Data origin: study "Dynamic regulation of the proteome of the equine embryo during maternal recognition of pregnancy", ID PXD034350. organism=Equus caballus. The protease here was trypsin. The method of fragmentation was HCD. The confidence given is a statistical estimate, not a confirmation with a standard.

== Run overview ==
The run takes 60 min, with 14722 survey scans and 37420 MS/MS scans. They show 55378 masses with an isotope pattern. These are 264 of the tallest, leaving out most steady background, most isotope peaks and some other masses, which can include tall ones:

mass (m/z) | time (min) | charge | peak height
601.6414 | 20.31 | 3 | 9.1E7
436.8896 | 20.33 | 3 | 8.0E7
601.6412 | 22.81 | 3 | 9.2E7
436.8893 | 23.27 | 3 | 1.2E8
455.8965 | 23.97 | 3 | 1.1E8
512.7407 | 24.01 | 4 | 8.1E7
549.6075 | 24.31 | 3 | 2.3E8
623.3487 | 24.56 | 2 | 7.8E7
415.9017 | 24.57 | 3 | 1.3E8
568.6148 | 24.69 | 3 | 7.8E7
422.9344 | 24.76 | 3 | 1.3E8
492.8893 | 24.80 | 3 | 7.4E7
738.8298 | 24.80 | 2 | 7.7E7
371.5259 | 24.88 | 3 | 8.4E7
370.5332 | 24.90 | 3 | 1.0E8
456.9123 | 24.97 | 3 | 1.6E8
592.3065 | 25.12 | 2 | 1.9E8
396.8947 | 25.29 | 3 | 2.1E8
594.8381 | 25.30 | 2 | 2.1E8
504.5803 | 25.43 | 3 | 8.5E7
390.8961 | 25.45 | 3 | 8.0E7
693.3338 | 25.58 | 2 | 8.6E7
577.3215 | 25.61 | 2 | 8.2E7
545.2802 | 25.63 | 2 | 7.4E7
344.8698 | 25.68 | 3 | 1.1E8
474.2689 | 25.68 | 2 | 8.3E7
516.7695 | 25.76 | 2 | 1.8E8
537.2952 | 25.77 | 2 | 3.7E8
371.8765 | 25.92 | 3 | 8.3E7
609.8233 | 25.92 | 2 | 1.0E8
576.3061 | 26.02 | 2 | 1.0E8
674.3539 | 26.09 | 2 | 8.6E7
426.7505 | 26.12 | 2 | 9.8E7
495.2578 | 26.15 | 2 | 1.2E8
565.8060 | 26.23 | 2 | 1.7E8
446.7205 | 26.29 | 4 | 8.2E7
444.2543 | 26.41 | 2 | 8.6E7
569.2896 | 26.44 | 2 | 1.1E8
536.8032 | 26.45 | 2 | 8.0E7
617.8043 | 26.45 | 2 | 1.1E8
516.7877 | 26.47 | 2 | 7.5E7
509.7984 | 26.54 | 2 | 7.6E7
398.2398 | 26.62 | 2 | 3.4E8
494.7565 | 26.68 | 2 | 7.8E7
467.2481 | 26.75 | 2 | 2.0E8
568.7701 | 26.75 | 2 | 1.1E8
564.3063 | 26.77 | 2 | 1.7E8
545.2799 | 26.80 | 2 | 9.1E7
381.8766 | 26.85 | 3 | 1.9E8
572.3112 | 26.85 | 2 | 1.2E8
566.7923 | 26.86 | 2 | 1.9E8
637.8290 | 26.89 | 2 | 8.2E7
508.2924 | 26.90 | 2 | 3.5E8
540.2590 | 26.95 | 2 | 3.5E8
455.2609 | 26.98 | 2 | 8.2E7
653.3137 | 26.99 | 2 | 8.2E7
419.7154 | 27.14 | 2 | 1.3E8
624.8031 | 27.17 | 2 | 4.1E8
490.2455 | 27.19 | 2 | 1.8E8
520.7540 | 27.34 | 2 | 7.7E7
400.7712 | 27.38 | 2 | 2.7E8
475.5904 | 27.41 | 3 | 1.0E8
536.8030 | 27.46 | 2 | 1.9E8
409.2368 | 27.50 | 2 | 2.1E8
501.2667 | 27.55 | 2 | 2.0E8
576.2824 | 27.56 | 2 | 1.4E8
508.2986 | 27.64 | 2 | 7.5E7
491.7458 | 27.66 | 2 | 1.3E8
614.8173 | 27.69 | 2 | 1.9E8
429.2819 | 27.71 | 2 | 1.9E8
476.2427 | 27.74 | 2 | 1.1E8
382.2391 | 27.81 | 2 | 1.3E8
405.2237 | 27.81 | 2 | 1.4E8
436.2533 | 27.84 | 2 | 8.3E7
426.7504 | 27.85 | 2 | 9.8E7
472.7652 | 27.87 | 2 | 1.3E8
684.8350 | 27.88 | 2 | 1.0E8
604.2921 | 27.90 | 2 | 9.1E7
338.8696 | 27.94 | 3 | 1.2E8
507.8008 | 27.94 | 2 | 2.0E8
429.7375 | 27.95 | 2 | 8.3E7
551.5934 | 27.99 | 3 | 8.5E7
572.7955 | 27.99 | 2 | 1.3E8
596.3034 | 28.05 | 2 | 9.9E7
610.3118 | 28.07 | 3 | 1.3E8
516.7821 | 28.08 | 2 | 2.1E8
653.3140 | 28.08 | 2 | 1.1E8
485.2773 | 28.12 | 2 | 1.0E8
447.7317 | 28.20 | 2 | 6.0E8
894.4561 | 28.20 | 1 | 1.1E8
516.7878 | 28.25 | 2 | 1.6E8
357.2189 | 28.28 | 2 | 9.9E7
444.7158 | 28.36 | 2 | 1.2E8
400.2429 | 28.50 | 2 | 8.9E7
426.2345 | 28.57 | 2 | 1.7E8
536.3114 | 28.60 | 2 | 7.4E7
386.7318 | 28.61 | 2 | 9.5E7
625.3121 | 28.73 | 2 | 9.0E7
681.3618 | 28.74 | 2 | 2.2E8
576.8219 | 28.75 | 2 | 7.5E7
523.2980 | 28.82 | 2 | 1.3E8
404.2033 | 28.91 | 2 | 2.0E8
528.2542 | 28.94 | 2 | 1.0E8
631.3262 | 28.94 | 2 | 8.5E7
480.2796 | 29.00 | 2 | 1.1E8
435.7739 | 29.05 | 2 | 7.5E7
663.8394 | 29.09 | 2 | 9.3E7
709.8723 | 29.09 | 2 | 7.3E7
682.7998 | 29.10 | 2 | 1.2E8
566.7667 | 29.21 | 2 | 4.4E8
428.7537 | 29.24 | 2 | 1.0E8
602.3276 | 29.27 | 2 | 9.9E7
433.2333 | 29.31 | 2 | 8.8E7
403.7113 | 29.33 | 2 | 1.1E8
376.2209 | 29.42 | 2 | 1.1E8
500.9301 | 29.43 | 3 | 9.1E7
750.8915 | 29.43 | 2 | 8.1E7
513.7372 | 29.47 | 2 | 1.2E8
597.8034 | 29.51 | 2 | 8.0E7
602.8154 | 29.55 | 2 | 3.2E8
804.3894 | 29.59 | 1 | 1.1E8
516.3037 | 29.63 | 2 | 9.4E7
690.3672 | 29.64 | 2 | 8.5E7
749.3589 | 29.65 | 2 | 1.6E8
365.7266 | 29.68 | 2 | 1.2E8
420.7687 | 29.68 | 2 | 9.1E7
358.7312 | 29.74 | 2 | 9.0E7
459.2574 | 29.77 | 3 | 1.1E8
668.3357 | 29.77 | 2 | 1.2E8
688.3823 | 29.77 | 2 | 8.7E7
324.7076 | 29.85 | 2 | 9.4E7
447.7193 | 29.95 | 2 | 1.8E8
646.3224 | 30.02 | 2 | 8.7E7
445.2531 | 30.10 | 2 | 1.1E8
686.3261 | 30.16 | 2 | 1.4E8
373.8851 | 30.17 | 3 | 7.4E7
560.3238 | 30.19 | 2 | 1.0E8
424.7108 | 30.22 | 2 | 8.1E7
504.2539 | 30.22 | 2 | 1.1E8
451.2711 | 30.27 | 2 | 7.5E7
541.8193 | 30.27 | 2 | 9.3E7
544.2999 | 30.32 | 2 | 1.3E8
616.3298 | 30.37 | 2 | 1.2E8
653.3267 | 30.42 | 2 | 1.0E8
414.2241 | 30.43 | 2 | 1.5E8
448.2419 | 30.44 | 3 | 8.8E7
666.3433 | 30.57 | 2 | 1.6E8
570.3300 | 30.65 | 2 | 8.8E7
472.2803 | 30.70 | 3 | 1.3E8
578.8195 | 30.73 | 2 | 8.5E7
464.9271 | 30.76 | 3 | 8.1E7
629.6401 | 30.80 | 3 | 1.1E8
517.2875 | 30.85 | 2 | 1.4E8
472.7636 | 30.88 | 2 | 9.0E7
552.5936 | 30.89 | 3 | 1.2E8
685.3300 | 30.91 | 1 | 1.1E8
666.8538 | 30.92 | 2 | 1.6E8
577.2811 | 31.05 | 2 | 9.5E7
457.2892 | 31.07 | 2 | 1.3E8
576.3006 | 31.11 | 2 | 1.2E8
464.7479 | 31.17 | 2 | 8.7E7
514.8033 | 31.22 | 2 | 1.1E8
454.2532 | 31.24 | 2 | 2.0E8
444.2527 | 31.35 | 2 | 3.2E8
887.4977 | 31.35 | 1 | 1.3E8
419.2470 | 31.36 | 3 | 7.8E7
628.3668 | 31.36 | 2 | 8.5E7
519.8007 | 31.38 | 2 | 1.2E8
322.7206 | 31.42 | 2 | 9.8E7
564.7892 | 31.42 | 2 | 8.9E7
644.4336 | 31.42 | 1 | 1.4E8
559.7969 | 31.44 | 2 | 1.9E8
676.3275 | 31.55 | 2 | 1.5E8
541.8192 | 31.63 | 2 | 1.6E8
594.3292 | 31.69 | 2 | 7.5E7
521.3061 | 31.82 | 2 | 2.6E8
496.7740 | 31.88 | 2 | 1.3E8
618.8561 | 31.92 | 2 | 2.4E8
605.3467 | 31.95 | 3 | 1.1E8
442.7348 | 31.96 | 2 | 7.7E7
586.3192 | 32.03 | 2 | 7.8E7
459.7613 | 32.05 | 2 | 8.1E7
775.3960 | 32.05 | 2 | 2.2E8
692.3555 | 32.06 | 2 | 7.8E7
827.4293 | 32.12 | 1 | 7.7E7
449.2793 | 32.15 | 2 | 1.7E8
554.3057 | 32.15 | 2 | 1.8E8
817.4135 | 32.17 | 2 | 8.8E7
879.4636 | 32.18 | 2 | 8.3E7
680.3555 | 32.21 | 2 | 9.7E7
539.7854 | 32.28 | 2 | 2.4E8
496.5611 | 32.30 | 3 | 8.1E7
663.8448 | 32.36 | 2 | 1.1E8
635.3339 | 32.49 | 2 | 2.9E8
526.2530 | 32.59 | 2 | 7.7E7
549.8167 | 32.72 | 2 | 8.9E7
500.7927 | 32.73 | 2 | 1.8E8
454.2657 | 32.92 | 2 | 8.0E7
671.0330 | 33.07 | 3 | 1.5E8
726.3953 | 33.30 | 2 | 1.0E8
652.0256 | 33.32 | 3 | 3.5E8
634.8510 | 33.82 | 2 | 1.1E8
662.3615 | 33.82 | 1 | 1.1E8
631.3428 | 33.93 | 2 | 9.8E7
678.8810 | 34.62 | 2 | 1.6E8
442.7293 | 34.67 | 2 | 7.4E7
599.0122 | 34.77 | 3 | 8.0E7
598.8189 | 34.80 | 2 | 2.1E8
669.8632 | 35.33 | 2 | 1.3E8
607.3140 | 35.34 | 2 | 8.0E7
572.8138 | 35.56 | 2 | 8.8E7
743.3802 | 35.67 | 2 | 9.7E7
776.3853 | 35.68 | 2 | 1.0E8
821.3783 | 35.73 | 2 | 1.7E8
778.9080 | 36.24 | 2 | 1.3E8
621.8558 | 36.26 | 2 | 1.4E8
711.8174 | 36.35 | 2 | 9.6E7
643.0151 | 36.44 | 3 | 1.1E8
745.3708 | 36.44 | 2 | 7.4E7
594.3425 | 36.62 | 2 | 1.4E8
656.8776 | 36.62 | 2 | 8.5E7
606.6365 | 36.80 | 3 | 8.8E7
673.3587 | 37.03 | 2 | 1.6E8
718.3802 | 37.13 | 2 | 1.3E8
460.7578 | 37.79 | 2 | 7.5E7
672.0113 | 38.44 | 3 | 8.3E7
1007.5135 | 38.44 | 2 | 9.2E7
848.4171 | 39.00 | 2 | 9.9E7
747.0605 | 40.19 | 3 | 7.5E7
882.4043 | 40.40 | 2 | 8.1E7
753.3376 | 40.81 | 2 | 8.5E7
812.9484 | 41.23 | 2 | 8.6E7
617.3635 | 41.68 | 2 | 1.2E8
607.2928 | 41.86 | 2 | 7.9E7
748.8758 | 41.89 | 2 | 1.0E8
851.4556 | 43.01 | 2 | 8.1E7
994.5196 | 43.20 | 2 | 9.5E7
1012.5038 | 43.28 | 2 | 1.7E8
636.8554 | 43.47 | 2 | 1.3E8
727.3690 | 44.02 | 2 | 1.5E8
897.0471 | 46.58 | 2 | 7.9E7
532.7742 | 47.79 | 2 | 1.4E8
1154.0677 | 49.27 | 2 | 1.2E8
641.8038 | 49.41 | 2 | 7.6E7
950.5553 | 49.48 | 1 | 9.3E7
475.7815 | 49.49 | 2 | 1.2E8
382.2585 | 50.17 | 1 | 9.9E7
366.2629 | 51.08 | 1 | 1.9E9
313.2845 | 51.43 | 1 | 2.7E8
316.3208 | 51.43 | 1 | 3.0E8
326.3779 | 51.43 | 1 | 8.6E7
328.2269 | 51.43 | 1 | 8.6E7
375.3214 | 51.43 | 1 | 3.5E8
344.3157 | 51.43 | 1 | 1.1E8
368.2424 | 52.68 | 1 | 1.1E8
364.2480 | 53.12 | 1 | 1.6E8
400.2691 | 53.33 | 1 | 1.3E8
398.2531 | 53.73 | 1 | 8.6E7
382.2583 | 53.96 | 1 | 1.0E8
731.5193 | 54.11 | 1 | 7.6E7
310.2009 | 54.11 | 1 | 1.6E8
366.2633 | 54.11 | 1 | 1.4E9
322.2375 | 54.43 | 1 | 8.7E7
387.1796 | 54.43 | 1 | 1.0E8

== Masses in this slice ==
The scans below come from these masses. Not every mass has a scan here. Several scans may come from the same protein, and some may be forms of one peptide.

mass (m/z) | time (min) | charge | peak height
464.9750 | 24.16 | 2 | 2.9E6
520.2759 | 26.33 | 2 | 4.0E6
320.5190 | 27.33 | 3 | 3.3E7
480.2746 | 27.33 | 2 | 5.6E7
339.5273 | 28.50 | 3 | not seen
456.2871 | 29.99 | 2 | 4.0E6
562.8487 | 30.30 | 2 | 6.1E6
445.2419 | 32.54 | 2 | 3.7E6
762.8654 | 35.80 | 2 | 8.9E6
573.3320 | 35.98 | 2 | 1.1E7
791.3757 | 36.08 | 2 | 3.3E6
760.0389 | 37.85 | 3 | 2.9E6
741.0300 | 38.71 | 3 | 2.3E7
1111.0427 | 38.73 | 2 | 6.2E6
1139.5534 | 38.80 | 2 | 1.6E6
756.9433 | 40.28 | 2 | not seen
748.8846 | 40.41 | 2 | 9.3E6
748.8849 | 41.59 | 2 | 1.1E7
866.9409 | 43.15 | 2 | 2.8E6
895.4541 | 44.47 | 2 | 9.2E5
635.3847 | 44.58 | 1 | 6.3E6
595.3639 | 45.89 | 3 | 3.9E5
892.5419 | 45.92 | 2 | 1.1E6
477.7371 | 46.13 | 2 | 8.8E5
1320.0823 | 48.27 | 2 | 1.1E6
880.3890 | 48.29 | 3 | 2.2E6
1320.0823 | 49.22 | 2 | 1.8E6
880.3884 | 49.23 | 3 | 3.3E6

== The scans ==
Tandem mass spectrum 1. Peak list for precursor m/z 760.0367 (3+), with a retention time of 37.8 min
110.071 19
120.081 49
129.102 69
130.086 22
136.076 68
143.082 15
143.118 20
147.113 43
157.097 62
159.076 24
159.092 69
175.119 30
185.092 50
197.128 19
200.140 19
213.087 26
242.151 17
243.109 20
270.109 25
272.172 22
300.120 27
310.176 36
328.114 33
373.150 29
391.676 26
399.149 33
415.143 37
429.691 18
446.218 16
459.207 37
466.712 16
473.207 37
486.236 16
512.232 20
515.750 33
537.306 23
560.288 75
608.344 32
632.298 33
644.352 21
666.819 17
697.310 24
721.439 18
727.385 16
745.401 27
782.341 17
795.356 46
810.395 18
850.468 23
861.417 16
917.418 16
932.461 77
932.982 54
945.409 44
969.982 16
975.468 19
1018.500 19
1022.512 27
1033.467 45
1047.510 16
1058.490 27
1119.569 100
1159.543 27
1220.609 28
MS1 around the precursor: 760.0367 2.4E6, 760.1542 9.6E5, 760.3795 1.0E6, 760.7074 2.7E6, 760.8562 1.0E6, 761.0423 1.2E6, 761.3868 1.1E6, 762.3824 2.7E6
Leading candidate: SPDDPNRYITPD(+57.02)ELANLYK
Posterior probability: 0.85
Next best: SPDDPNRYITPDE(+57.02)LANLYK [0.05]
The site of the modification is ambiguous.
Protein: phosphopyruvate hydratase (ENO1, A0A3Q2IEM4)
What each peak is (first sequence):
mz,ion
147.113,y1+ +K
310.176,y2+ +Y
537.306,y4+ +NL
608.344,y5+ +A
850.468,y7+ +EL
1022.512,y8+ +D(+57.02)
1119.569,y9+ +P
560.288,y9++
1220.609,y10+ +T
1047.510,y17++
185.092,b2+ +SP
300.120,b3+ +D
415.143,b4+ +D
782.341,b7+ +PNR
391.676,b7++
945.409,b8+ +Y
473.207,b8++
1058.490,b9+ +I
1159.543,b10+ +T
129.102,y1-H2O+
130.086,y1-NH3+
157.097,a2+
917.418,a8+
213.087,int PD
270.109,int PD(+57.02)
328.114,int PDD
399.149,int PD(+57.02)E
512.232,int PD(+57.02)EL
644.352,int PNRYI
745.401,int PNRYIT
136.076,Y immonium

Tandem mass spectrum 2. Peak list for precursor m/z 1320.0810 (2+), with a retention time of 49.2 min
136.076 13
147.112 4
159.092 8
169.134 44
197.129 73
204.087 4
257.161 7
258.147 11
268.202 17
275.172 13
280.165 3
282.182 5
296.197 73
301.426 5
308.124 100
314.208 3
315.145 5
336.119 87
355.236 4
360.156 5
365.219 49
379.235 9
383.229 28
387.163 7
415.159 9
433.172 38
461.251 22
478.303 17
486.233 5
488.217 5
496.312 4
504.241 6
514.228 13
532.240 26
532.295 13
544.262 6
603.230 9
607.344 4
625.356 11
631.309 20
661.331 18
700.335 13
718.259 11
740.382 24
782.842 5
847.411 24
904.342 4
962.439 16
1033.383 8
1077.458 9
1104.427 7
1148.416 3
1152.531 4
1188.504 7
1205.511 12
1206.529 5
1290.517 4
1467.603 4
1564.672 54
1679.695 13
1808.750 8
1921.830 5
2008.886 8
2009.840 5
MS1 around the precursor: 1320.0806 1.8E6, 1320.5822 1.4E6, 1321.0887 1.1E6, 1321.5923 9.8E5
Leading candidate: (+57.02)-DYPVVSIEDPFDQDDWEAWQK
Posterior probability: 0.35
Next best: D(+57.02)YPVVSIEDPFDQDDWEAWQK [0.35]; none of these [0.30]
The site of the modification is ambiguous.
Protein: phosphopyruvate hydratase (ENO1, A0A3Q2IEM4), if the peptide is right
What each peak is (first sequence):
mz,ion
147.112,y1+ +K
275.172,y2+ +Q
461.251,y3+ +W
532.295,y4+ +A
661.331,y5+ +E
847.411,y6+ +W
962.439,y7+ +D
1077.458,y8+ +D
1205.511,y9+ +Q
1467.603,y11+ +FD
1564.672,y12+ +P
782.842,y12++
1679.695,y13+ +D
1808.750,y14+ +E
1921.830,y15+ +I
1152.531,y19++
336.119,b2+ +(+57.02)-DY
433.172,b3+ +P
532.240,b4+ +V
631.309,b5+ +V
257.161,y2-H2O+
258.147,y2-NH3+
1188.504,y9-NH3+
415.159,b3-H2O+
514.228,b4-H2O+
700.335,b6-H2O+
308.124,a2+
169.134,int PV-CO
197.129,int PV
296.197,int PVV
315.145,int WQ
360.156,int DPF
383.229,int PVVS
488.217,int PFDQ
496.312,int PVVSI
625.356,int PVVSIE
136.076,Y immonium
159.092,W immonium

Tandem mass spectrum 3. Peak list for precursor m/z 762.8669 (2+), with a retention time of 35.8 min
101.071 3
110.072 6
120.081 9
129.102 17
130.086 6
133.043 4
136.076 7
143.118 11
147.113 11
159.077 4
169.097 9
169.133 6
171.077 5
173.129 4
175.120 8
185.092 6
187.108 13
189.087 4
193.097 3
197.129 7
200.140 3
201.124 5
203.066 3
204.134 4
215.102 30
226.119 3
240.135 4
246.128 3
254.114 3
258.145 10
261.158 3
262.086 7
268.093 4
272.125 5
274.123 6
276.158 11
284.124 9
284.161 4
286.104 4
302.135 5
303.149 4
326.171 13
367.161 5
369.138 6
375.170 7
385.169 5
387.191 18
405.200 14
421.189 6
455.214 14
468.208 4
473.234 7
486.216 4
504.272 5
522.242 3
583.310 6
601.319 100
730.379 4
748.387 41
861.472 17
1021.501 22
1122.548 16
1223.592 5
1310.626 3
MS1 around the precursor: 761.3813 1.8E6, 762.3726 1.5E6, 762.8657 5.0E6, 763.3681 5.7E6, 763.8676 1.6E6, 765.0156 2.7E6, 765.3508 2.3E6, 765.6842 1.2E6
Leading candidate: VDSTTC(+57.02)LFPVEEK
Posterior probability: 0.99
Protein: glutamine--fructose-6-phosphate transaminase (isomerizing) (GFPT1, A0A9L0SRQ5)
What each peak is:
mz,ion
147.113,y1+ +K
276.158,y2+ +E
405.200,y3+ +E
601.319,y5+ +PV
748.387,y6+ +F
861.472,y7+ +L
1021.501,y8+ +C(+57.02)
1122.548,y9+ +T
1223.592,y10+ +T
1310.626,y11+ +S
215.102,b2+ +VD
302.135,b3+ +S
129.102,y1-H2O+
130.086,y1-NH3+
258.145,y2-H2O+
387.191,y3-H2O+
583.310,y5-H2O+
730.379,y6-H2O+
284.124,b3-H2O+
385.169,b4-H2O+
486.216,b5-H2O+
187.108,a2+
169.133,int PV-CO
171.077,int ST-H2O
189.087,int ST
197.129,int PV
203.066,int DS
246.128,int C(+57.02)L-CO
261.158,int LF
262.086,int TC(+57.02)
274.123,int C(+57.02)L
326.171,int PVE
375.170,int TC(+57.02)L
421.189,int C(+57.02)LF
455.214,int PVEE
522.242,int TC(+57.02)LF
120.081,F immonium
133.043,C(cam) immonium

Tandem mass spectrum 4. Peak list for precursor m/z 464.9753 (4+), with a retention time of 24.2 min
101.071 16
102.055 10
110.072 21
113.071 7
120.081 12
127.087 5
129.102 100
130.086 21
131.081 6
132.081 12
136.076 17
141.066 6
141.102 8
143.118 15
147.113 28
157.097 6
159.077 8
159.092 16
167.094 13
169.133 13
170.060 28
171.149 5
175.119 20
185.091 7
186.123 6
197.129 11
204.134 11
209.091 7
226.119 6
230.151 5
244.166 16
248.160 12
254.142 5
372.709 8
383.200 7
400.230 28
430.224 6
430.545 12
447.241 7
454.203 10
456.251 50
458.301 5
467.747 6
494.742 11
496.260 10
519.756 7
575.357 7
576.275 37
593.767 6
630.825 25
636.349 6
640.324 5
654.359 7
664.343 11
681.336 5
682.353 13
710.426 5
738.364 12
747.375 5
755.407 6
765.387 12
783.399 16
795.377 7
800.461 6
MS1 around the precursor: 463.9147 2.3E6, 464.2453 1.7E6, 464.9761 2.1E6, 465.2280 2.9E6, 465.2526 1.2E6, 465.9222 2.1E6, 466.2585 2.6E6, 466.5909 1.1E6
Leading candidate: WATHGE(+57.02)PSPVNSHPQR
Posterior probability: 0.25
Next best: WATH(+57.02)GEPSPVNSHPQR [0.05]; none of these [0.70]
The site of the modification is ambiguous.
Protein: glutamine--fructose-6-phosphate transaminase (isomerizing) (GFPT1, A0A9L0SRQ5), if the peptide is right
What each peak is (first sequence):
mz,ion
175.119,y1+ +R
400.230,y3+ +PQ
738.364,y6+ +NSH
467.747,y8++ +PV
681.336,y12++
383.200,y3-NH3+
101.071,Q immonium
110.072,H immonium
159.092,W immonium

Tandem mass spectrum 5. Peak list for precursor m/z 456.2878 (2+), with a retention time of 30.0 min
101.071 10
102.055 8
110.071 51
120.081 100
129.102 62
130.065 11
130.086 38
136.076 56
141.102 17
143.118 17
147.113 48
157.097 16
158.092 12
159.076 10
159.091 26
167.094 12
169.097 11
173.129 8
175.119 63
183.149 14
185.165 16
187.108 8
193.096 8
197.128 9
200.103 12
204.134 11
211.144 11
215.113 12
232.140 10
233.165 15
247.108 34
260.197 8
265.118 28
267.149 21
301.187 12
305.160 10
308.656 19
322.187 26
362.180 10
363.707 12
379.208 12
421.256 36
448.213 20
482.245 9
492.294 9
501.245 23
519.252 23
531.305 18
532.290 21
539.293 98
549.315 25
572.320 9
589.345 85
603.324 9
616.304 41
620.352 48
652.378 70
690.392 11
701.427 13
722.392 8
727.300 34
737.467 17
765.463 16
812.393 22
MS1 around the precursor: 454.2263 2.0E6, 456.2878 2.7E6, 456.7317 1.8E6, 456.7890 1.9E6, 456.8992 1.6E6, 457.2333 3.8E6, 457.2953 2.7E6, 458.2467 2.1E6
Leading candidate: no peptide assigned

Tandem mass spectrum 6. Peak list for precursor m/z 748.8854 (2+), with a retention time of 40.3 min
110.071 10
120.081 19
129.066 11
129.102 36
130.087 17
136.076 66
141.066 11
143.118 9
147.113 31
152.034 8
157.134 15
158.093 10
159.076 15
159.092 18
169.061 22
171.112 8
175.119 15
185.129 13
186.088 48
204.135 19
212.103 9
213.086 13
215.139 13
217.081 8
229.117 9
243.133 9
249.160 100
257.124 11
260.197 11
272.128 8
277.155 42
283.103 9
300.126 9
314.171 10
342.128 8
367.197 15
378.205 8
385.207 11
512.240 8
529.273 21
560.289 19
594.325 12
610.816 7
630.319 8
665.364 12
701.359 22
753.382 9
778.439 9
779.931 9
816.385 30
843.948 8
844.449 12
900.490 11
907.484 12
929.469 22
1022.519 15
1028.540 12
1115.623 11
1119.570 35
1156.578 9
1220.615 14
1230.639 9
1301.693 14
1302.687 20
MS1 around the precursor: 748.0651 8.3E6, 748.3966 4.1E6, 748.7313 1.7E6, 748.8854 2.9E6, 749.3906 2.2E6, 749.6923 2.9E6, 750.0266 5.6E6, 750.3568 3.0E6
Leading candidate: none found

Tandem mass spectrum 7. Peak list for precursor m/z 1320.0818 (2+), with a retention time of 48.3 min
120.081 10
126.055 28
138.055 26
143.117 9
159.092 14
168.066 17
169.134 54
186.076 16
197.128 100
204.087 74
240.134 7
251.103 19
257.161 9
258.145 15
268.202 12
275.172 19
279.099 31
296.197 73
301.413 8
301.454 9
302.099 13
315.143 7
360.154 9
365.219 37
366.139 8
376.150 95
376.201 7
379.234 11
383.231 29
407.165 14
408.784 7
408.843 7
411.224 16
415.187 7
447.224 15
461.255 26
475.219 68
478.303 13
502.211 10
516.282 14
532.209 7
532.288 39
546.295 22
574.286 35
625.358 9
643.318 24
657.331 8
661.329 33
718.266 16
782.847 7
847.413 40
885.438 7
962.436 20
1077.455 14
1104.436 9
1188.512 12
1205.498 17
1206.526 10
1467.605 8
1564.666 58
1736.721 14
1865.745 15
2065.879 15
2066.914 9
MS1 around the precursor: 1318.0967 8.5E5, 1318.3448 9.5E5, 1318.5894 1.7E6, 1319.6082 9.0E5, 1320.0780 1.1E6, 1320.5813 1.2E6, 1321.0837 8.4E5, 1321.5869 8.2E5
Leading candidate: DYPVVSIED(+57.02)PFDQDDWEAWQK
Posterior probability: 0.90
Protein: phosphopyruvate hydratase (ENO1, A0A3Q2IEM4)
What each peak is:
mz,ion
275.172,y2+ +QK
461.255,y3+ +W
532.288,y4+ +A
847.413,y6+ +WE
962.436,y7+ +D
1077.455,y8+ +D
1205.498,y9+ +Q
1467.605,y11+ +FD
1564.666,y12+ +P
782.847,y12++
1736.721,y13+ +D(+57.02)
1865.745,y14+ +E
2065.879,y16+ +SI
279.099,b2+ +DY
376.150,b3+ +P
475.219,b4+ +V
574.286,b5+ +V
661.329,b6+ +S
257.161,y2-H2O+
258.145,y2-NH3+
1188.512,y9-NH3+
643.318,b6-H2O+
885.438,b8-H2O+
251.103,a2+
447.224,a4+
546.295,a5+
169.134,int PV-CO
197.128,int PV
296.197,int PVV
302.099,int ED(+57.02)
315.143,int WQ
360.154,int PFD
383.231,int PVVS
502.211,int SIED(+57.02)
625.358,int PVVSIE
718.266,int PFDQDD
120.081,F immonium
159.092,W immonium

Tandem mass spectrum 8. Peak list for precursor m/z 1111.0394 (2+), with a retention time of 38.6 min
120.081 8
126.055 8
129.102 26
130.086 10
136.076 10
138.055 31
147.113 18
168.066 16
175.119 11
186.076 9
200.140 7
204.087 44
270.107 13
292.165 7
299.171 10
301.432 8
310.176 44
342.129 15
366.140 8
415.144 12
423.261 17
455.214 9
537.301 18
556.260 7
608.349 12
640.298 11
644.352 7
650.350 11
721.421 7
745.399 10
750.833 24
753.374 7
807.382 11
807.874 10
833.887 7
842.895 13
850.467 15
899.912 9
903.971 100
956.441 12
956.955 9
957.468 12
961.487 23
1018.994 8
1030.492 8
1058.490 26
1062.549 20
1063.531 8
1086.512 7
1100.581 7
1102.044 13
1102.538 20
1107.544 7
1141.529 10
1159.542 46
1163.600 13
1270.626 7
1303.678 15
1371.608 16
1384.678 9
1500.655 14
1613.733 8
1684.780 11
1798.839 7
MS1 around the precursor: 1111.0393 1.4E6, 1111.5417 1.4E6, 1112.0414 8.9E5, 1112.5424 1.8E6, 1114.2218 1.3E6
Compared with scan 1, this peptide measures about 57.02 Da lighter. Recurring here: scan 1's b4+, b9+, b10+, y1+, y2+, y4+, y5+ and y7+. Shifted by that mass, divided by the ion's charge: that scan's y9+ to 1062.549, y10+ to 1163.600, y17++ to 1018.994.
Leading candidate: SPDDPNRYITPDELANLYK
Posterior probability: 0.99
Protein: phosphopyruvate hydratase (ENO1, A0A3Q2IEM4)
What each peak is:
mz,ion
147.113,y1+ +K
310.176,y2+ +Y
423.261,y3+ +L
537.301,y4+ +N
608.349,y5+ +A
721.421,y6+ +L
850.467,y7+ +E
1062.549,y9+ +PD
1163.600,y10+ +T
903.971,y15++
961.487,y16++ +D
1018.994,y17++ +D
415.144,b4+
1058.490,b9+
1159.542,b10+ +T
1371.608,b12+ +PD
1500.655,b13+ +E
750.833,b13++
1613.733,b14+ +L
807.382,b14++
1684.780,b15+ +A
842.895,b15++
1798.839,b16+ +N
899.912,b16++
956.441,b17++ +L
129.102,y1-H2O+
130.086,y1-NH3+
292.165,y2-H2O+
1141.529,b10-H2O+
833.887,b15-H2O++
1030.492,a9+
1102.044,prec-H2O++
1102.538,prec-NH3++
299.171,int LAN
342.129,int PDE
455.214,int PDEL
640.298,int PDELAN
644.352,int PNRYI
745.399,int PNRYIT
136.076,Y immonium

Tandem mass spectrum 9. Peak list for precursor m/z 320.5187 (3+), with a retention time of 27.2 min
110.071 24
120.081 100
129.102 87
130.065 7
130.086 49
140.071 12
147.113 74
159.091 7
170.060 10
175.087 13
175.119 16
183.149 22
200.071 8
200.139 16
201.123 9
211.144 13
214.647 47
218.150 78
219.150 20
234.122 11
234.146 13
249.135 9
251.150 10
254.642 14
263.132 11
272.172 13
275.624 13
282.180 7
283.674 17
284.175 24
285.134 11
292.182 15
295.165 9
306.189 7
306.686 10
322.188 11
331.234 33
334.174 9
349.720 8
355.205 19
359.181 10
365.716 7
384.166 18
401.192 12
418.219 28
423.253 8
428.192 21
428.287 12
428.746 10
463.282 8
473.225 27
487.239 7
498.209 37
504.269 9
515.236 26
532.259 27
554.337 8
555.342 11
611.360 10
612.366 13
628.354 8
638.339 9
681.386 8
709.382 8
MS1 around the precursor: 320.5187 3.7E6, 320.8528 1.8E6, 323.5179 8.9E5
Leading candidate: NFRNPLAK
Posterior probability: 0.99
Protein: phosphopyruvate hydratase (ENO1, A0A3Q2IEM4)
What each peak is:
mz,ion
147.113,y1+ +K
218.150,y2+ +A
331.234,y3+ +L
428.287,y4+ +P
214.647,y4++
349.720,y6++ +RN
423.253,y7++ +F
418.219,b3+ +NFR
532.259,b4+ +N
129.102,y1-H2O+
130.086,y1-NH3+
200.139,y2-H2O+
201.123,y2-NH3+
401.192,b3-NH3+
515.236,b4-NH3+
234.122,a2+
504.269,a4+
183.149,int PL-CO
211.144,int PL
282.180,int PLA
120.081,F immonium

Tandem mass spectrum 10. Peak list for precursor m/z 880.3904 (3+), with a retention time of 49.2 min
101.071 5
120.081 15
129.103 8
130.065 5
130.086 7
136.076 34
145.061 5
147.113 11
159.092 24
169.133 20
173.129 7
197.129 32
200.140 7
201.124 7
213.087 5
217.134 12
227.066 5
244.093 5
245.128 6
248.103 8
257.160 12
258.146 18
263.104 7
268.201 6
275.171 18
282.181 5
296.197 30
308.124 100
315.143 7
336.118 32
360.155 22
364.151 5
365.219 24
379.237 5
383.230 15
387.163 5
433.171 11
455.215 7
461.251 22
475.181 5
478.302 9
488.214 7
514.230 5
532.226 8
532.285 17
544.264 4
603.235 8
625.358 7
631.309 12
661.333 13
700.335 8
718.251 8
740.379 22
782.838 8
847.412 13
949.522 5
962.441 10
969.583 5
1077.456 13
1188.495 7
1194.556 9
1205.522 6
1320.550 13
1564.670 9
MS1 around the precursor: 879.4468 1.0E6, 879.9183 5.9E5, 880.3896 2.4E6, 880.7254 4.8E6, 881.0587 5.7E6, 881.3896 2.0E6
Leading candidate: (+57.02)-DYPVVSIEDPFDQDDWEAWQK
Posterior probability: 0.45
Next best: D(+57.02)YPVVSIEDPFDQDDWEAWQK [0.25]; none of these [0.30]
The site of the modification is ambiguous.
Protein: phosphopyruvate hydratase (ENO1, A0A3Q2IEM4), if the peptide is right
What each peak is (first sequence):
mz,ion
147.113,y1+ +K
275.171,y2+ +Q
461.251,y3+ +W
532.285,y4+ +A
661.333,y5+ +E
847.412,y6+ +W
962.441,y7+ +D
1077.456,y8+ +D
1205.522,y9+ +Q
1320.550,y10+ +D
1564.670,y12+ +PF
782.838,y12++
336.118,b2+ +(+57.02)-DY
433.171,b3+ +P
631.309,b5+ +VV
129.103,y1-H2O+
130.086,y1-NH3+
257.160,y2-H2O+
258.146,y2-NH3+
1188.495,y9-NH3+
514.230,b4-H2O+
700.335,b6-H2O+
145.061,a1+
308.124,a2+
169.133,int PV-CO
173.129,int SI-CO
197.129,int PV
201.124,int SI
213.087,int DP
217.134,int PF-CO
244.093,int DQ
245.128,int PF
263.104,int FD
296.197,int PVV
315.143,int WQ
360.155,int DPF
383.230,int PVVS
387.163,int WEA
455.215,int IEDP
475.181,int DPFD
488.214,int PFDQ
625.358,int PVVSIE
101.071,Q immonium
120.081,F immonium
136.076,Y immonium
159.092,W immonium

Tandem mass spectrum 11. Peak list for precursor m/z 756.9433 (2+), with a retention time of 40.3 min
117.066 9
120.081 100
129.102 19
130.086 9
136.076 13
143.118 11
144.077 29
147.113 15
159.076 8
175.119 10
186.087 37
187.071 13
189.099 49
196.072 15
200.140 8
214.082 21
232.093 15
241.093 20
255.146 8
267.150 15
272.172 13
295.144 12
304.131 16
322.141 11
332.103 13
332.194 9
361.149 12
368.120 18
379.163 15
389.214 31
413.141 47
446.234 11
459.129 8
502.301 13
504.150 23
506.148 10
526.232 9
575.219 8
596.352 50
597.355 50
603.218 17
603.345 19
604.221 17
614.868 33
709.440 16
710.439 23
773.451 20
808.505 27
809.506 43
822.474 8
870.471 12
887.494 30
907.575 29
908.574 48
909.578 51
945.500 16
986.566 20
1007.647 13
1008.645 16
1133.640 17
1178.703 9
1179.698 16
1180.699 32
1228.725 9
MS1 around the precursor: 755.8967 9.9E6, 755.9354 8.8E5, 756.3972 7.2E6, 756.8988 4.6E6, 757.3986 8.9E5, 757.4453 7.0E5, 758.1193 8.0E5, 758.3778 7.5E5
Leading candidate: GQVPPLVTTNFLVK
Posterior probability: 0.45
Next best: none of these [0.55]
Protein: SEC24 homolog C, COPII coat complex component (SEC24C, F6XTW3), if the peptide is right
What each peak is:
mz,ion
147.113,y1+ +K
822.474,y7+
1228.725,y11+
614.868,y11++
186.087,b2+ +GQ
129.102,y1-H2O+
130.086,y1-NH3+
603.345,y5-NH3+
120.081,F immonium

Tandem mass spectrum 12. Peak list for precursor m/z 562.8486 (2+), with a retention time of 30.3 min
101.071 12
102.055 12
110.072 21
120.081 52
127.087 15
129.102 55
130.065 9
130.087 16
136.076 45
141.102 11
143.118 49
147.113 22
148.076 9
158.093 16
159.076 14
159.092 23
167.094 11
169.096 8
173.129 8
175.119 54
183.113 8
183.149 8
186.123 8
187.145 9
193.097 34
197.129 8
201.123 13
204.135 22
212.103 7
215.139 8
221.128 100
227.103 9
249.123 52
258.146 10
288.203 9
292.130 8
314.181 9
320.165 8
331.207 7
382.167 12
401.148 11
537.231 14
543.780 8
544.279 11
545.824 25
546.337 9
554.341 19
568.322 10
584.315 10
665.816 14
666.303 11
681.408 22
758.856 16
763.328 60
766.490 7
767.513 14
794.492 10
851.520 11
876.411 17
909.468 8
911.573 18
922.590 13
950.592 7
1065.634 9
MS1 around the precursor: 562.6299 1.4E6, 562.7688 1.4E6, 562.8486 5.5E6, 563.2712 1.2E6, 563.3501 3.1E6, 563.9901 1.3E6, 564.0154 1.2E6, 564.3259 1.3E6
Leading candidate: (+57.02)-RGSPLLIGVR
Posterior probability: 0.65
Next best: none of these [0.35]
Protein: glutamine--fructose-6-phosphate transaminase (isomerizing) (GFPT1, A0A9L0SRQ5), if the peptide is right
What each peak is:
mz,ion
175.119,y1+ +R
331.207,y3+ +GV
767.513,y7+
911.573,y9+ +GS
568.322,b5+
681.408,b6+ +L
794.492,b7+ +I
851.520,b8+ +G
950.592,b9+ +V
158.093,y1-NH3+
314.181,y3-NH3+
922.590,a9+
554.341,prec-NH3++

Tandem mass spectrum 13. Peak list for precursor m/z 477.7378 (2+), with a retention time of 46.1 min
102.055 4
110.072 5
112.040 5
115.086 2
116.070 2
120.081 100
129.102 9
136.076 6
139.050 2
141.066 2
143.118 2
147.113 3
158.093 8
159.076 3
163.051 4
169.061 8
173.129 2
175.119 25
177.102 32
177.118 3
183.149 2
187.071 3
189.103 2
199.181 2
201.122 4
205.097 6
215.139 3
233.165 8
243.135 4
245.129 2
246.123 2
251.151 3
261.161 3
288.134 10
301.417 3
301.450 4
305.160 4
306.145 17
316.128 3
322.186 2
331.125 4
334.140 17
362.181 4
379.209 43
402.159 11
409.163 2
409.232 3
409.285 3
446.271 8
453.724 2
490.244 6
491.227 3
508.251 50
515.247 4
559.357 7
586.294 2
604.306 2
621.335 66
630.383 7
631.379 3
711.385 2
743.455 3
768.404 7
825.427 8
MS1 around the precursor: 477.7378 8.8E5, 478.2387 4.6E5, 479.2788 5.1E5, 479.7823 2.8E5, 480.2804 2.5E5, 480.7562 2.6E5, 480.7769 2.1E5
Leading candidate: (+42.01)-SGFLEGFR
Posterior probability: 0.99
Protein: Transmembrane protein 50A (TMEM50A, A0A9L0SX00)
What each peak is:
mz,ion
175.119,y1+ +R
322.186,y2+ +F
379.209,y3+ +G
508.251,y4+ +E
621.335,y5+ +L
768.404,y6+ +F
825.427,y7+ +G
187.071,b2+ +(+42.01)-SG
334.140,b3+ +F
158.093,y1-NH3+
305.160,y2-NH3+
362.181,y3-NH3+
490.244,y4-H2O+
491.227,y4-NH3+
604.306,y5-NH3+
169.061,b2-H2O+
316.128,b3-H2O+
102.055,a1+
159.076,a2+
306.145,a3+
177.102,int GF-CO
205.097,int GF
215.139,int LE-CO
233.165,int FL-CO
243.135,int LE
261.161,int FL
120.081,F immonium

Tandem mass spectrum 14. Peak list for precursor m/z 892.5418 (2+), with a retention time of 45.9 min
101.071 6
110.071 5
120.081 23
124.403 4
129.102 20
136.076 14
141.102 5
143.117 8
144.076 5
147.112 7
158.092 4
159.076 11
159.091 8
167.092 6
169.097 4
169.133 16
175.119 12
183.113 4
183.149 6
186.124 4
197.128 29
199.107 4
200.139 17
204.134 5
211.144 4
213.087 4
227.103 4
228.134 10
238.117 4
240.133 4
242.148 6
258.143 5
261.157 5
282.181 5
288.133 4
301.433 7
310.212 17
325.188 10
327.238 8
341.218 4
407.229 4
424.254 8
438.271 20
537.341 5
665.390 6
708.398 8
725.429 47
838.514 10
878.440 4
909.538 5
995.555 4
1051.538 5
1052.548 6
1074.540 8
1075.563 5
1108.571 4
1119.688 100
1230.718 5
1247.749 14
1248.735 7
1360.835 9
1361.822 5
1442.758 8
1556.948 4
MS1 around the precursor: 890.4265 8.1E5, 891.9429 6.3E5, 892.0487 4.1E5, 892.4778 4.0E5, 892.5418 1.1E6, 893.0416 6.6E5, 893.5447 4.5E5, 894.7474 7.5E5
Leading candidate: NLPVLQPLALPPGLSVR
Posterior probability: 0.99
Protein: Phosphoribosylformylglycinamidine synthase (PFAS, F7DW21)
What each peak is:
mz,ion
175.119,y1+ +R
725.429,y7+
838.514,y8+ +L
909.538,y9+ +A
1119.688,y11+ +PL
1247.749,y12+ +Q
1360.835,y13+ +L
1556.948,y15+ +PV
228.134,b2+ +NL
325.188,b3+ +P
424.254,b4+ +V
537.341,b5+ +L
665.390,b6+ +Q
158.092,y1-NH3+
708.398,y7-NH3+
1230.718,y12-NH3+
407.229,b4-NH3+
200.139,a2+
169.133,int PV-CO
183.149,int LP-CO
197.128,int PV
211.144,int LP
240.133,int GLS-H2O
242.148,int LQ
258.143,int GLS
282.181,int PLA
310.212,int LPV
341.218,int VLQ
438.271,int PVLQ
101.071,Q immonium

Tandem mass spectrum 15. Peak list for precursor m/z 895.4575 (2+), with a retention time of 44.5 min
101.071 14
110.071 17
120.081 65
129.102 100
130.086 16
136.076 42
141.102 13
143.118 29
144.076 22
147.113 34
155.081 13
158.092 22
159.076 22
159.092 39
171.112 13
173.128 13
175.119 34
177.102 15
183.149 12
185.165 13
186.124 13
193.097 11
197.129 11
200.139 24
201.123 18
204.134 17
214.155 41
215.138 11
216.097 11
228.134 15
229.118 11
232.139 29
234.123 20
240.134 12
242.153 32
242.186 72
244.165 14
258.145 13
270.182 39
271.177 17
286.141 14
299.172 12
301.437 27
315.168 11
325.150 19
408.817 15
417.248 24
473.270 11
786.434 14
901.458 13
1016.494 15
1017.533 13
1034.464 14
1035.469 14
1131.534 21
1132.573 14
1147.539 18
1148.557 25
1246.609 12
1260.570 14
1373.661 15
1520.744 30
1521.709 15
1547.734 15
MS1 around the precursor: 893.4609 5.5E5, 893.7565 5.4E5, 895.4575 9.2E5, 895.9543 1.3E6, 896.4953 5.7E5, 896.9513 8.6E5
Leading candidate: (+57.02)-VIFLEDDDVAAVVDGR
Posterior probability: 0.35
Next best: none of these [0.65]
Protein: glutamine--fructose-6-phosphate transaminase (isomerizing) (GFPT1, A0A9L0SRQ5), if the peptide is right
What each peak is:
mz,ion
175.119,y1+ +R
232.139,y2+ +G
786.434,y8+
901.458,y9+ +D
1016.494,y10+ +D
1131.534,y11+ +D
1260.570,y12+ +E
1373.661,y13+ +L
1520.744,y14+ +F
270.182,b2+ +(+57.02)-VI
417.248,b3+ +F
158.092,y1-NH3+
129.102,a1+
242.186,a2+
286.141,int DVA
120.081,F immonium

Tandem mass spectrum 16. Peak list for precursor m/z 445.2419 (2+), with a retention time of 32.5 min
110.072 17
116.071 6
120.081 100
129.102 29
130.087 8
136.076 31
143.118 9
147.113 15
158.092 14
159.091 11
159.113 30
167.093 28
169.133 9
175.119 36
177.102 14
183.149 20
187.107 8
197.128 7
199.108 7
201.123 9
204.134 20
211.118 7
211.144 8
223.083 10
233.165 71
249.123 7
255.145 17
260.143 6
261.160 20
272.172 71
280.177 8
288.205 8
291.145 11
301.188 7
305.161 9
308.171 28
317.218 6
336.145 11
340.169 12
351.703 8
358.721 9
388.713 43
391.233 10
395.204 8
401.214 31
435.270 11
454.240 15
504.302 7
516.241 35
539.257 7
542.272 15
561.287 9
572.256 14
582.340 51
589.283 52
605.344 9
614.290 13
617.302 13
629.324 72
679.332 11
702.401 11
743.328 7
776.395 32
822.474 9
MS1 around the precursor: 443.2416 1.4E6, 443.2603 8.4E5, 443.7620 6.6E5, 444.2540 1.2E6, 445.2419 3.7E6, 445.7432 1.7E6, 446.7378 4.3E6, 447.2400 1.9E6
Leading candidate: LFIDEPR
Posterior probability: 0.95
Protein: Alanine--tRNA ligase (AARS1, F6XX28)
What each peak is:
mz,ion
175.119,y1+ +R
272.172,y2+ +P
401.214,y3+ +E
516.241,y4+ +D
629.324,y5+ +I
776.395,y6+ +F
261.160,b2+ +LF
158.092,y1-NH3+
255.145,y2-NH3+
233.165,a2+
120.081,F immonium

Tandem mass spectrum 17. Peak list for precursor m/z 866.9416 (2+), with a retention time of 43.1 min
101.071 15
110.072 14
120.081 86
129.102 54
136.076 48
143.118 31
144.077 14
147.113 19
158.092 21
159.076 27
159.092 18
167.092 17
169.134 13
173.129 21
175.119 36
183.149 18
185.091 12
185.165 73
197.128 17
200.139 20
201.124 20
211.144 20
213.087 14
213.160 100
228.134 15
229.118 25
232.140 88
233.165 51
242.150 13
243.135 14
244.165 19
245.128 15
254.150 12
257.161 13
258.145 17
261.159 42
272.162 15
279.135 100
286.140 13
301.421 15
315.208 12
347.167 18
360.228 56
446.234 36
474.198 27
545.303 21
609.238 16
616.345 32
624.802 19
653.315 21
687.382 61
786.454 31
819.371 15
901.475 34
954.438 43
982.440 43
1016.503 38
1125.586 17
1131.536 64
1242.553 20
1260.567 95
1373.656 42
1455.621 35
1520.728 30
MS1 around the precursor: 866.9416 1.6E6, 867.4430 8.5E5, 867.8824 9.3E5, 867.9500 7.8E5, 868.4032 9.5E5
Leading candidate: VIFLEDDDVAAVVDGR
Posterior probability: 0.99
Protein: glutamine--fructose-6-phosphate transaminase (isomerizing) (GFPT1, A0A9L0SRQ5)
What each peak is:
mz,ion
175.119,y1+ +R
232.140,y2+ +G
347.167,y3+ +D
446.234,y4+ +V
545.303,y5+ +V
616.345,y6+ +A
687.382,y7+ +A
786.454,y8+ +V
901.475,y9+ +D
1016.503,y10+ +D
1131.536,y11+ +D
1260.567,y12+ +E
1373.656,y13+ +L
1520.728,y14+ +F
213.160,b2+ +VI
360.228,b3+ +F
158.092,y1-NH3+
1242.553,y12-H2O+
185.165,a2+
233.165,int IF-CO
242.150,int VAA
243.135,int LE
261.159,int IF
286.140,int DVA
120.081,F immonium

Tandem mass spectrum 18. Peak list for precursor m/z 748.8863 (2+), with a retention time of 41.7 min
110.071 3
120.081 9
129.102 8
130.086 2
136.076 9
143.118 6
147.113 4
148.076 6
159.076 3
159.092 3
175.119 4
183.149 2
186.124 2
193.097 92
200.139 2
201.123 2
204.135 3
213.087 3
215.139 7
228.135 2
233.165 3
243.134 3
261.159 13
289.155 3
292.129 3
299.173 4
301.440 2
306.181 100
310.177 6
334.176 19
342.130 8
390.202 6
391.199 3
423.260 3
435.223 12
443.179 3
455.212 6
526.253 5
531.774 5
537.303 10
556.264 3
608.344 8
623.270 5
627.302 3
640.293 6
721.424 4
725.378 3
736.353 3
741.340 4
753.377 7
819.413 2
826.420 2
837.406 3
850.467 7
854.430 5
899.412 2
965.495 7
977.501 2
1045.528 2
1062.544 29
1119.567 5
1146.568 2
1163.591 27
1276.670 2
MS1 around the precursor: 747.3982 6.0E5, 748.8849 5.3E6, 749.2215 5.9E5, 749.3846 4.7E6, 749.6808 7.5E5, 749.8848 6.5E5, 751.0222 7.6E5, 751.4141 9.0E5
Compared with scan 8, this peptide measures about 724.31 Da lighter. The peaks in common include that scan's y2+, y3+, y4+, y5+, y6+, y7+, y9+ and y10+. Shifted by that mass: that scan's b9+ to 334.176 (b2+ here).
Leading candidate: (+57.02)-YITPDELANLYK
Posterior probability: 0.85
Next best: none of these [0.15]
Protein: phosphopyruvate hydratase (ENO1, A0A3Q2IEM4)
What each peak is:
mz,ion
147.113,y1+ +K
310.177,y2+ +Y
423.260,y3+ +L
537.303,y4+ +N
608.344,y5+ +A
721.424,y6+ +L
850.467,y7+ +E
965.495,y8+ +D
1062.544,y9+ +P
531.774,y9++
1163.591,y10+ +T
1276.670,y11+ +I
334.176,b2+ +(+57.02)-YI
435.223,b3+ +T
129.102,y1-H2O+
130.086,y1-NH3+
1045.528,y9-NH3+
1146.568,y10-NH3+
193.097,a1+
306.181,a2+
200.139,int NL-CO
213.087,int PD
215.139,int IT
228.135,int NL
243.134,int EL
299.173,int LAN
342.130,int PDE
391.199,int NLY
443.179,int TPDE
455.212,int PDEL
526.253,int PDELA
640.293,int PDELAN
136.076,Y immonium

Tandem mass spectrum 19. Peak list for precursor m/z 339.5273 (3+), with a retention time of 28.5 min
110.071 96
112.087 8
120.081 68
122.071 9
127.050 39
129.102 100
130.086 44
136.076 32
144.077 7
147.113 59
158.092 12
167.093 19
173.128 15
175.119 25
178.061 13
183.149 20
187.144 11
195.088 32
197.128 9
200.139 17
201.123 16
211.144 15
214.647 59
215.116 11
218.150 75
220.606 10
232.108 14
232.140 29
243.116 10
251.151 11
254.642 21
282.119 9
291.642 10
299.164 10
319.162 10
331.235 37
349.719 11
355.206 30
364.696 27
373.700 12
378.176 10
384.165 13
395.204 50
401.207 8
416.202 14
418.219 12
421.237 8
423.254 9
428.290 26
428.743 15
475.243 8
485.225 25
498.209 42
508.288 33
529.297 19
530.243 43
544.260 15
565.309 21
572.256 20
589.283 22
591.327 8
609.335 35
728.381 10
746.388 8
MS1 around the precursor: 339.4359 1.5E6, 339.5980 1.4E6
Relative to scan 9, the neutral mass is about 57.03 Da heavier. The peaks in common include scan 9's y1+, y2+, y3+, y4+, y4++, y6++ and y7++. Shifted by that mass: that scan's b3+ to 475.243, b4+ to 589.283.
Leading candidate: (+57.02)-NFRNPLAK
Posterior probability: 0.85
Next best: none of these [0.15]
Protein: phosphopyruvate hydratase (ENO1, A0A3Q2IEM4)
What each peak is:
mz,ion
147.113,y1+ +K
218.150,y2+ +A
331.235,y3+ +L
428.290,y4+ +P
214.647,y4++
349.719,y6++ +RN
423.254,y7++ +F
475.243,b3+ +(+57.02)-NFR
589.283,b4+ +N
129.102,y1-H2O+
130.086,y1-NH3+
200.139,y2-H2O+
201.123,y2-NH3+
572.256,b4-NH3+
144.077,a1+
418.219,int FRN
112.087,R-NH3 immonium
120.081,F immonium

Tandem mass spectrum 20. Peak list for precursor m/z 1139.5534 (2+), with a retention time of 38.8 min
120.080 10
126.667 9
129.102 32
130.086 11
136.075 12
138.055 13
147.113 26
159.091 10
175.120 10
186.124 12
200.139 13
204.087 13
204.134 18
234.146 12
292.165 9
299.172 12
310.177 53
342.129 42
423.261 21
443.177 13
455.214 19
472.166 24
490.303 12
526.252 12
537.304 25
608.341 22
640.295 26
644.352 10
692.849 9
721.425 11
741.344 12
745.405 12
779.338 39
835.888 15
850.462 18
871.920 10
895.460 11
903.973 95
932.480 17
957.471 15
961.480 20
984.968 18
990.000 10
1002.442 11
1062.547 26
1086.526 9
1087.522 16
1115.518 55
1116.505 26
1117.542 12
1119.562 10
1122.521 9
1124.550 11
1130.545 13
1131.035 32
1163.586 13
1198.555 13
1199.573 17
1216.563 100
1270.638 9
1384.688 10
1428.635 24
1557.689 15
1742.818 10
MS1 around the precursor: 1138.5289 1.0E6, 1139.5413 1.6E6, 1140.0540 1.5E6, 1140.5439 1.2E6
Leading candidate: SPDD(+57.02)PNRYITPDELANLYK
Posterior probability: 0.40
Next best: SPD(+57.02)DPNRYITPDELANLYK [0.20]; (+57.02)-SPDDPNRYITPDELANLYK [0.10]; none of these [0.30]
The site of the modification is ambiguous.
Protein: phosphopyruvate hydratase (ENO1, A0A3Q2IEM4), if the peptide is right
What each peak is (first sequence):
mz,ion
147.113,y1+ +K
310.177,y2+ +Y
423.261,y3+ +L
537.304,y4+ +N
608.341,y5+ +A
721.425,y6+ +L
850.462,y7+ +E
1062.547,y9+ +PD
1163.586,y10+ +T
903.973,y15++
990.000,y16++ +D(+57.02)
472.166,b4+
1115.518,b9+
1216.563,b10+ +T
1428.635,b12+ +PD
1557.689,b13+ +E
779.338,b13++
835.888,b14++ +L
984.968,b17++ +ANL
129.102,y1-H2O+
130.086,y1-NH3+
292.165,y2-H2O+
895.460,y15-NH3++
1087.522,y18-NH3++
1198.555,b10-H2O+
1130.545,prec-H2O++
1131.035,prec-NH3++
299.172,int LAN
342.129,int PDE
443.177,int TPDE
455.214,int PDEL
526.252,int PDELA
640.295,int PDELAN
644.352,int PNRYI
745.405,int PNRYIT
136.075,Y immonium

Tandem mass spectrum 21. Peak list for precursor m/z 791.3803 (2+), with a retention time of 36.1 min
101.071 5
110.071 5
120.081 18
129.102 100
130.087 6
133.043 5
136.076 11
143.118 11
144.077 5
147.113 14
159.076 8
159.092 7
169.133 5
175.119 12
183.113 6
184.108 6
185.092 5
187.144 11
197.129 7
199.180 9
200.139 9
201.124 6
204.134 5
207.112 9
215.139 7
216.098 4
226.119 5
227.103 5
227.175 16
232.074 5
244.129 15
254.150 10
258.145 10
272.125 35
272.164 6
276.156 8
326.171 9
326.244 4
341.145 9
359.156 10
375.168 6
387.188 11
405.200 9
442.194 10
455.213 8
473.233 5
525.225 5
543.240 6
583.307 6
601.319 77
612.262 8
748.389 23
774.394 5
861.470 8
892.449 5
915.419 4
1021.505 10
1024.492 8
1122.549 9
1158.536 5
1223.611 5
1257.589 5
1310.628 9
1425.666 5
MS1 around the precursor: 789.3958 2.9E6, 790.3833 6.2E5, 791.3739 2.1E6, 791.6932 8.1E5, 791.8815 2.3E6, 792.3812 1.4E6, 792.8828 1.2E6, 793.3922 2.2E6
Relative to scan 3, the neutral mass is about 57.03 Da heavier. Recurring here: scan 3's y3+, y5+, y6+, y7+, y8+, y9+, y10+ and y11+. Shifted by that mass: that scan's b2+ to 272.125, b3+ to 359.156.
Leading candidate: (+57.02)-VDSTTC(+57.02)LFPVEEK
Posterior probability: 0.65
Next best: VD(+57.02)STTC(+57.02)LFPVEEK [0.20]; none of these [0.15]
The site of the modification is ambiguous.
Protein: glutamine--fructose-6-phosphate transaminase (isomerizing) (GFPT1, A0A9L0SRQ5)
What each peak is (first sequence):
mz,ion
147.113,y1+ +K
276.156,y2+ +E
405.200,y3+ +E
601.319,y5+ +PV
748.389,y6+ +F
861.470,y7+ +L
1021.505,y8+ +C(+57.02)
1122.549,y9+ +T
1223.611,y10+ +T
1310.628,y11+ +S
1425.666,y12+ +D
272.125,b2+ +(+57.02)-VD
359.156,b3+ +S
130.087,y1-NH3+
258.145,y2-H2O+
387.188,y3-H2O+
583.307,y5-H2O+
341.145,b3-H2O+
442.194,b4-H2O+
543.240,b5-H2O+
129.102,a1+
244.129,a2+
169.133,int PV-CO
197.129,int PV
326.171,int PVE
375.168,int TC(+57.02)L
455.213,int PVEE
120.081,F immonium
133.043,C(cam) immonium

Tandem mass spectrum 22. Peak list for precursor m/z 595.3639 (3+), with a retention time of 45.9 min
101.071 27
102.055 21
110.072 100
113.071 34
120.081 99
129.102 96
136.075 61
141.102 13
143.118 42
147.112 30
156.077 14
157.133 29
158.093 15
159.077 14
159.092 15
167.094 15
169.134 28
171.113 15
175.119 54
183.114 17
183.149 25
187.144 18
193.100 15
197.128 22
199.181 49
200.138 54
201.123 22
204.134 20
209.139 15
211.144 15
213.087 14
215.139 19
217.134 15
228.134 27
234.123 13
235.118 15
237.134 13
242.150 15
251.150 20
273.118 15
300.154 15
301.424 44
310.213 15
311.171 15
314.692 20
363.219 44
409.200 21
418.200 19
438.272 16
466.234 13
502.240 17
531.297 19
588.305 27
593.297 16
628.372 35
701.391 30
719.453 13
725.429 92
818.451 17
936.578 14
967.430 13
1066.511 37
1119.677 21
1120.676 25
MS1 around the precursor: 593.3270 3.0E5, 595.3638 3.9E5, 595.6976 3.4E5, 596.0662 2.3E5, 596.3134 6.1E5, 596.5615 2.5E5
The same neutral mass as scan 14, at another charge and at about the same time. Shared peaks include that scan's b2+, y1+, y7+ and y11+.
Leading candidate: NLPVLQPLALPPGLSVR
Posterior probability: 0.90
Protein: Phosphoribosylformylglycinamidine synthase (PFAS, F7DW21)
What each peak is:
mz,ion
175.119,y1+ +R
628.372,y6+
314.692,y6++
725.429,y7+ +P
363.219,y7++
1119.677,y11+
228.134,b2+ +NL
158.093,y1-NH3+
200.138,a2+
310.213,int LPV
438.272,int PVLQ
101.071,Q immonium
1120.676,y11+ iso1

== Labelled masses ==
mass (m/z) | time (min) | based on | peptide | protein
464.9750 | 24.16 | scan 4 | WATHGE(+57.02)PSPVNSHPQR (only a guess) | GFPT1, if the peptide is right
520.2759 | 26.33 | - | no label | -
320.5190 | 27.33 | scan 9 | NFRNPLAK | ENO1
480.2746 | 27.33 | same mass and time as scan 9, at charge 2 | NFRNPLAK | ENO1
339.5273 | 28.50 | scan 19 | (+57.02)-NFRNPLAK | ENO1
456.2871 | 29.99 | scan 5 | no label | -
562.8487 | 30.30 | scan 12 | (+57.02)-RGSPLLIGVR (uncertain) | GFPT1, if the peptide is right
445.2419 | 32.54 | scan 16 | LFIDEPR | AARS1
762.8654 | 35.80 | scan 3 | VDSTTC(+57.02)LFPVEEK | GFPT1
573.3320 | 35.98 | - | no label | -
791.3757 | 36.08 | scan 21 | (+57.02)-VDSTTC(+57.02)LFPVEEK (site uncertain) | GFPT1
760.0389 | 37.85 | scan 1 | SPDDPNRYITPD(+57.02)ELANLYK (site uncertain) | ENO1
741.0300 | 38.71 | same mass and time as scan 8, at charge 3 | SPDDPNRYITPDELANLYK | ENO1
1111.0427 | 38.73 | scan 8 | SPDDPNRYITPDELANLYK | ENO1
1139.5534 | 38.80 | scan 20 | SPDD(+57.02)PNRYITPDELANLYK (only a guess) | ENO1, if the peptide is right
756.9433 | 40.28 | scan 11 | GQVPPLVTTNFLVK (only a guess) | SEC24C, if the peptide is right
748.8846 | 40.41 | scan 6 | no label | -
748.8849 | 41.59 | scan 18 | (+57.02)-YITPDELANLYK | ENO1
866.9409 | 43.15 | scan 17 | VIFLEDDDVAAVVDGR | GFPT1
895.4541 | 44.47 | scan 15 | (+57.02)-VIFLEDDDVAAVVDGR (only a guess) | GFPT1, if the peptide is right
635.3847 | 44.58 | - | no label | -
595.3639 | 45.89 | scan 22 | NLPVLQPLALPPGLSVR | PFAS
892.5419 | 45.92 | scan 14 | NLPVLQPLALPPGLSVR | PFAS
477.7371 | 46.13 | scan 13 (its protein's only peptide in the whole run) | (+42.01)-SGFLEGFR | TMEM50A (rests on one peptide)
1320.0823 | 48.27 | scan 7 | DYPVVSIED(+57.02)PFDQDDWEAWQK | ENO1
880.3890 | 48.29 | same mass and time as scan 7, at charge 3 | DYPVVSIED(+57.02)PFDQDDWEAWQK | ENO1
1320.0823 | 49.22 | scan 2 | (+57.02)-DYPVVSIEDPFDQDDWEAWQK (only a guess) | ENO1, if the peptide is right
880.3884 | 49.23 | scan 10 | (+57.02)-DYPVVSIEDPFDQDDWEAWQK (only a guess) | ENO1, if the peptide is right

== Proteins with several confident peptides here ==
- Scans 1, 7, 8, 9, 18 and 19: 4 peptides of phosphopyruvate hydratase (ENO1, A0A3Q2IEM4). These scans cover residues 386-404, 409-429 and 550-557 of its 557 residues. Scans 2, 10 and 20 may belong here too.
- Scans 3, 17 and 21: 2 peptides of glutamine--fructose-6-phosphate transaminase (isomerizing) (GFPT1, A0A9L0SRQ5). These scans cover residues 264-276 and 296-311 of its 704 residues. Scans 4, 12 and 15 may belong here too.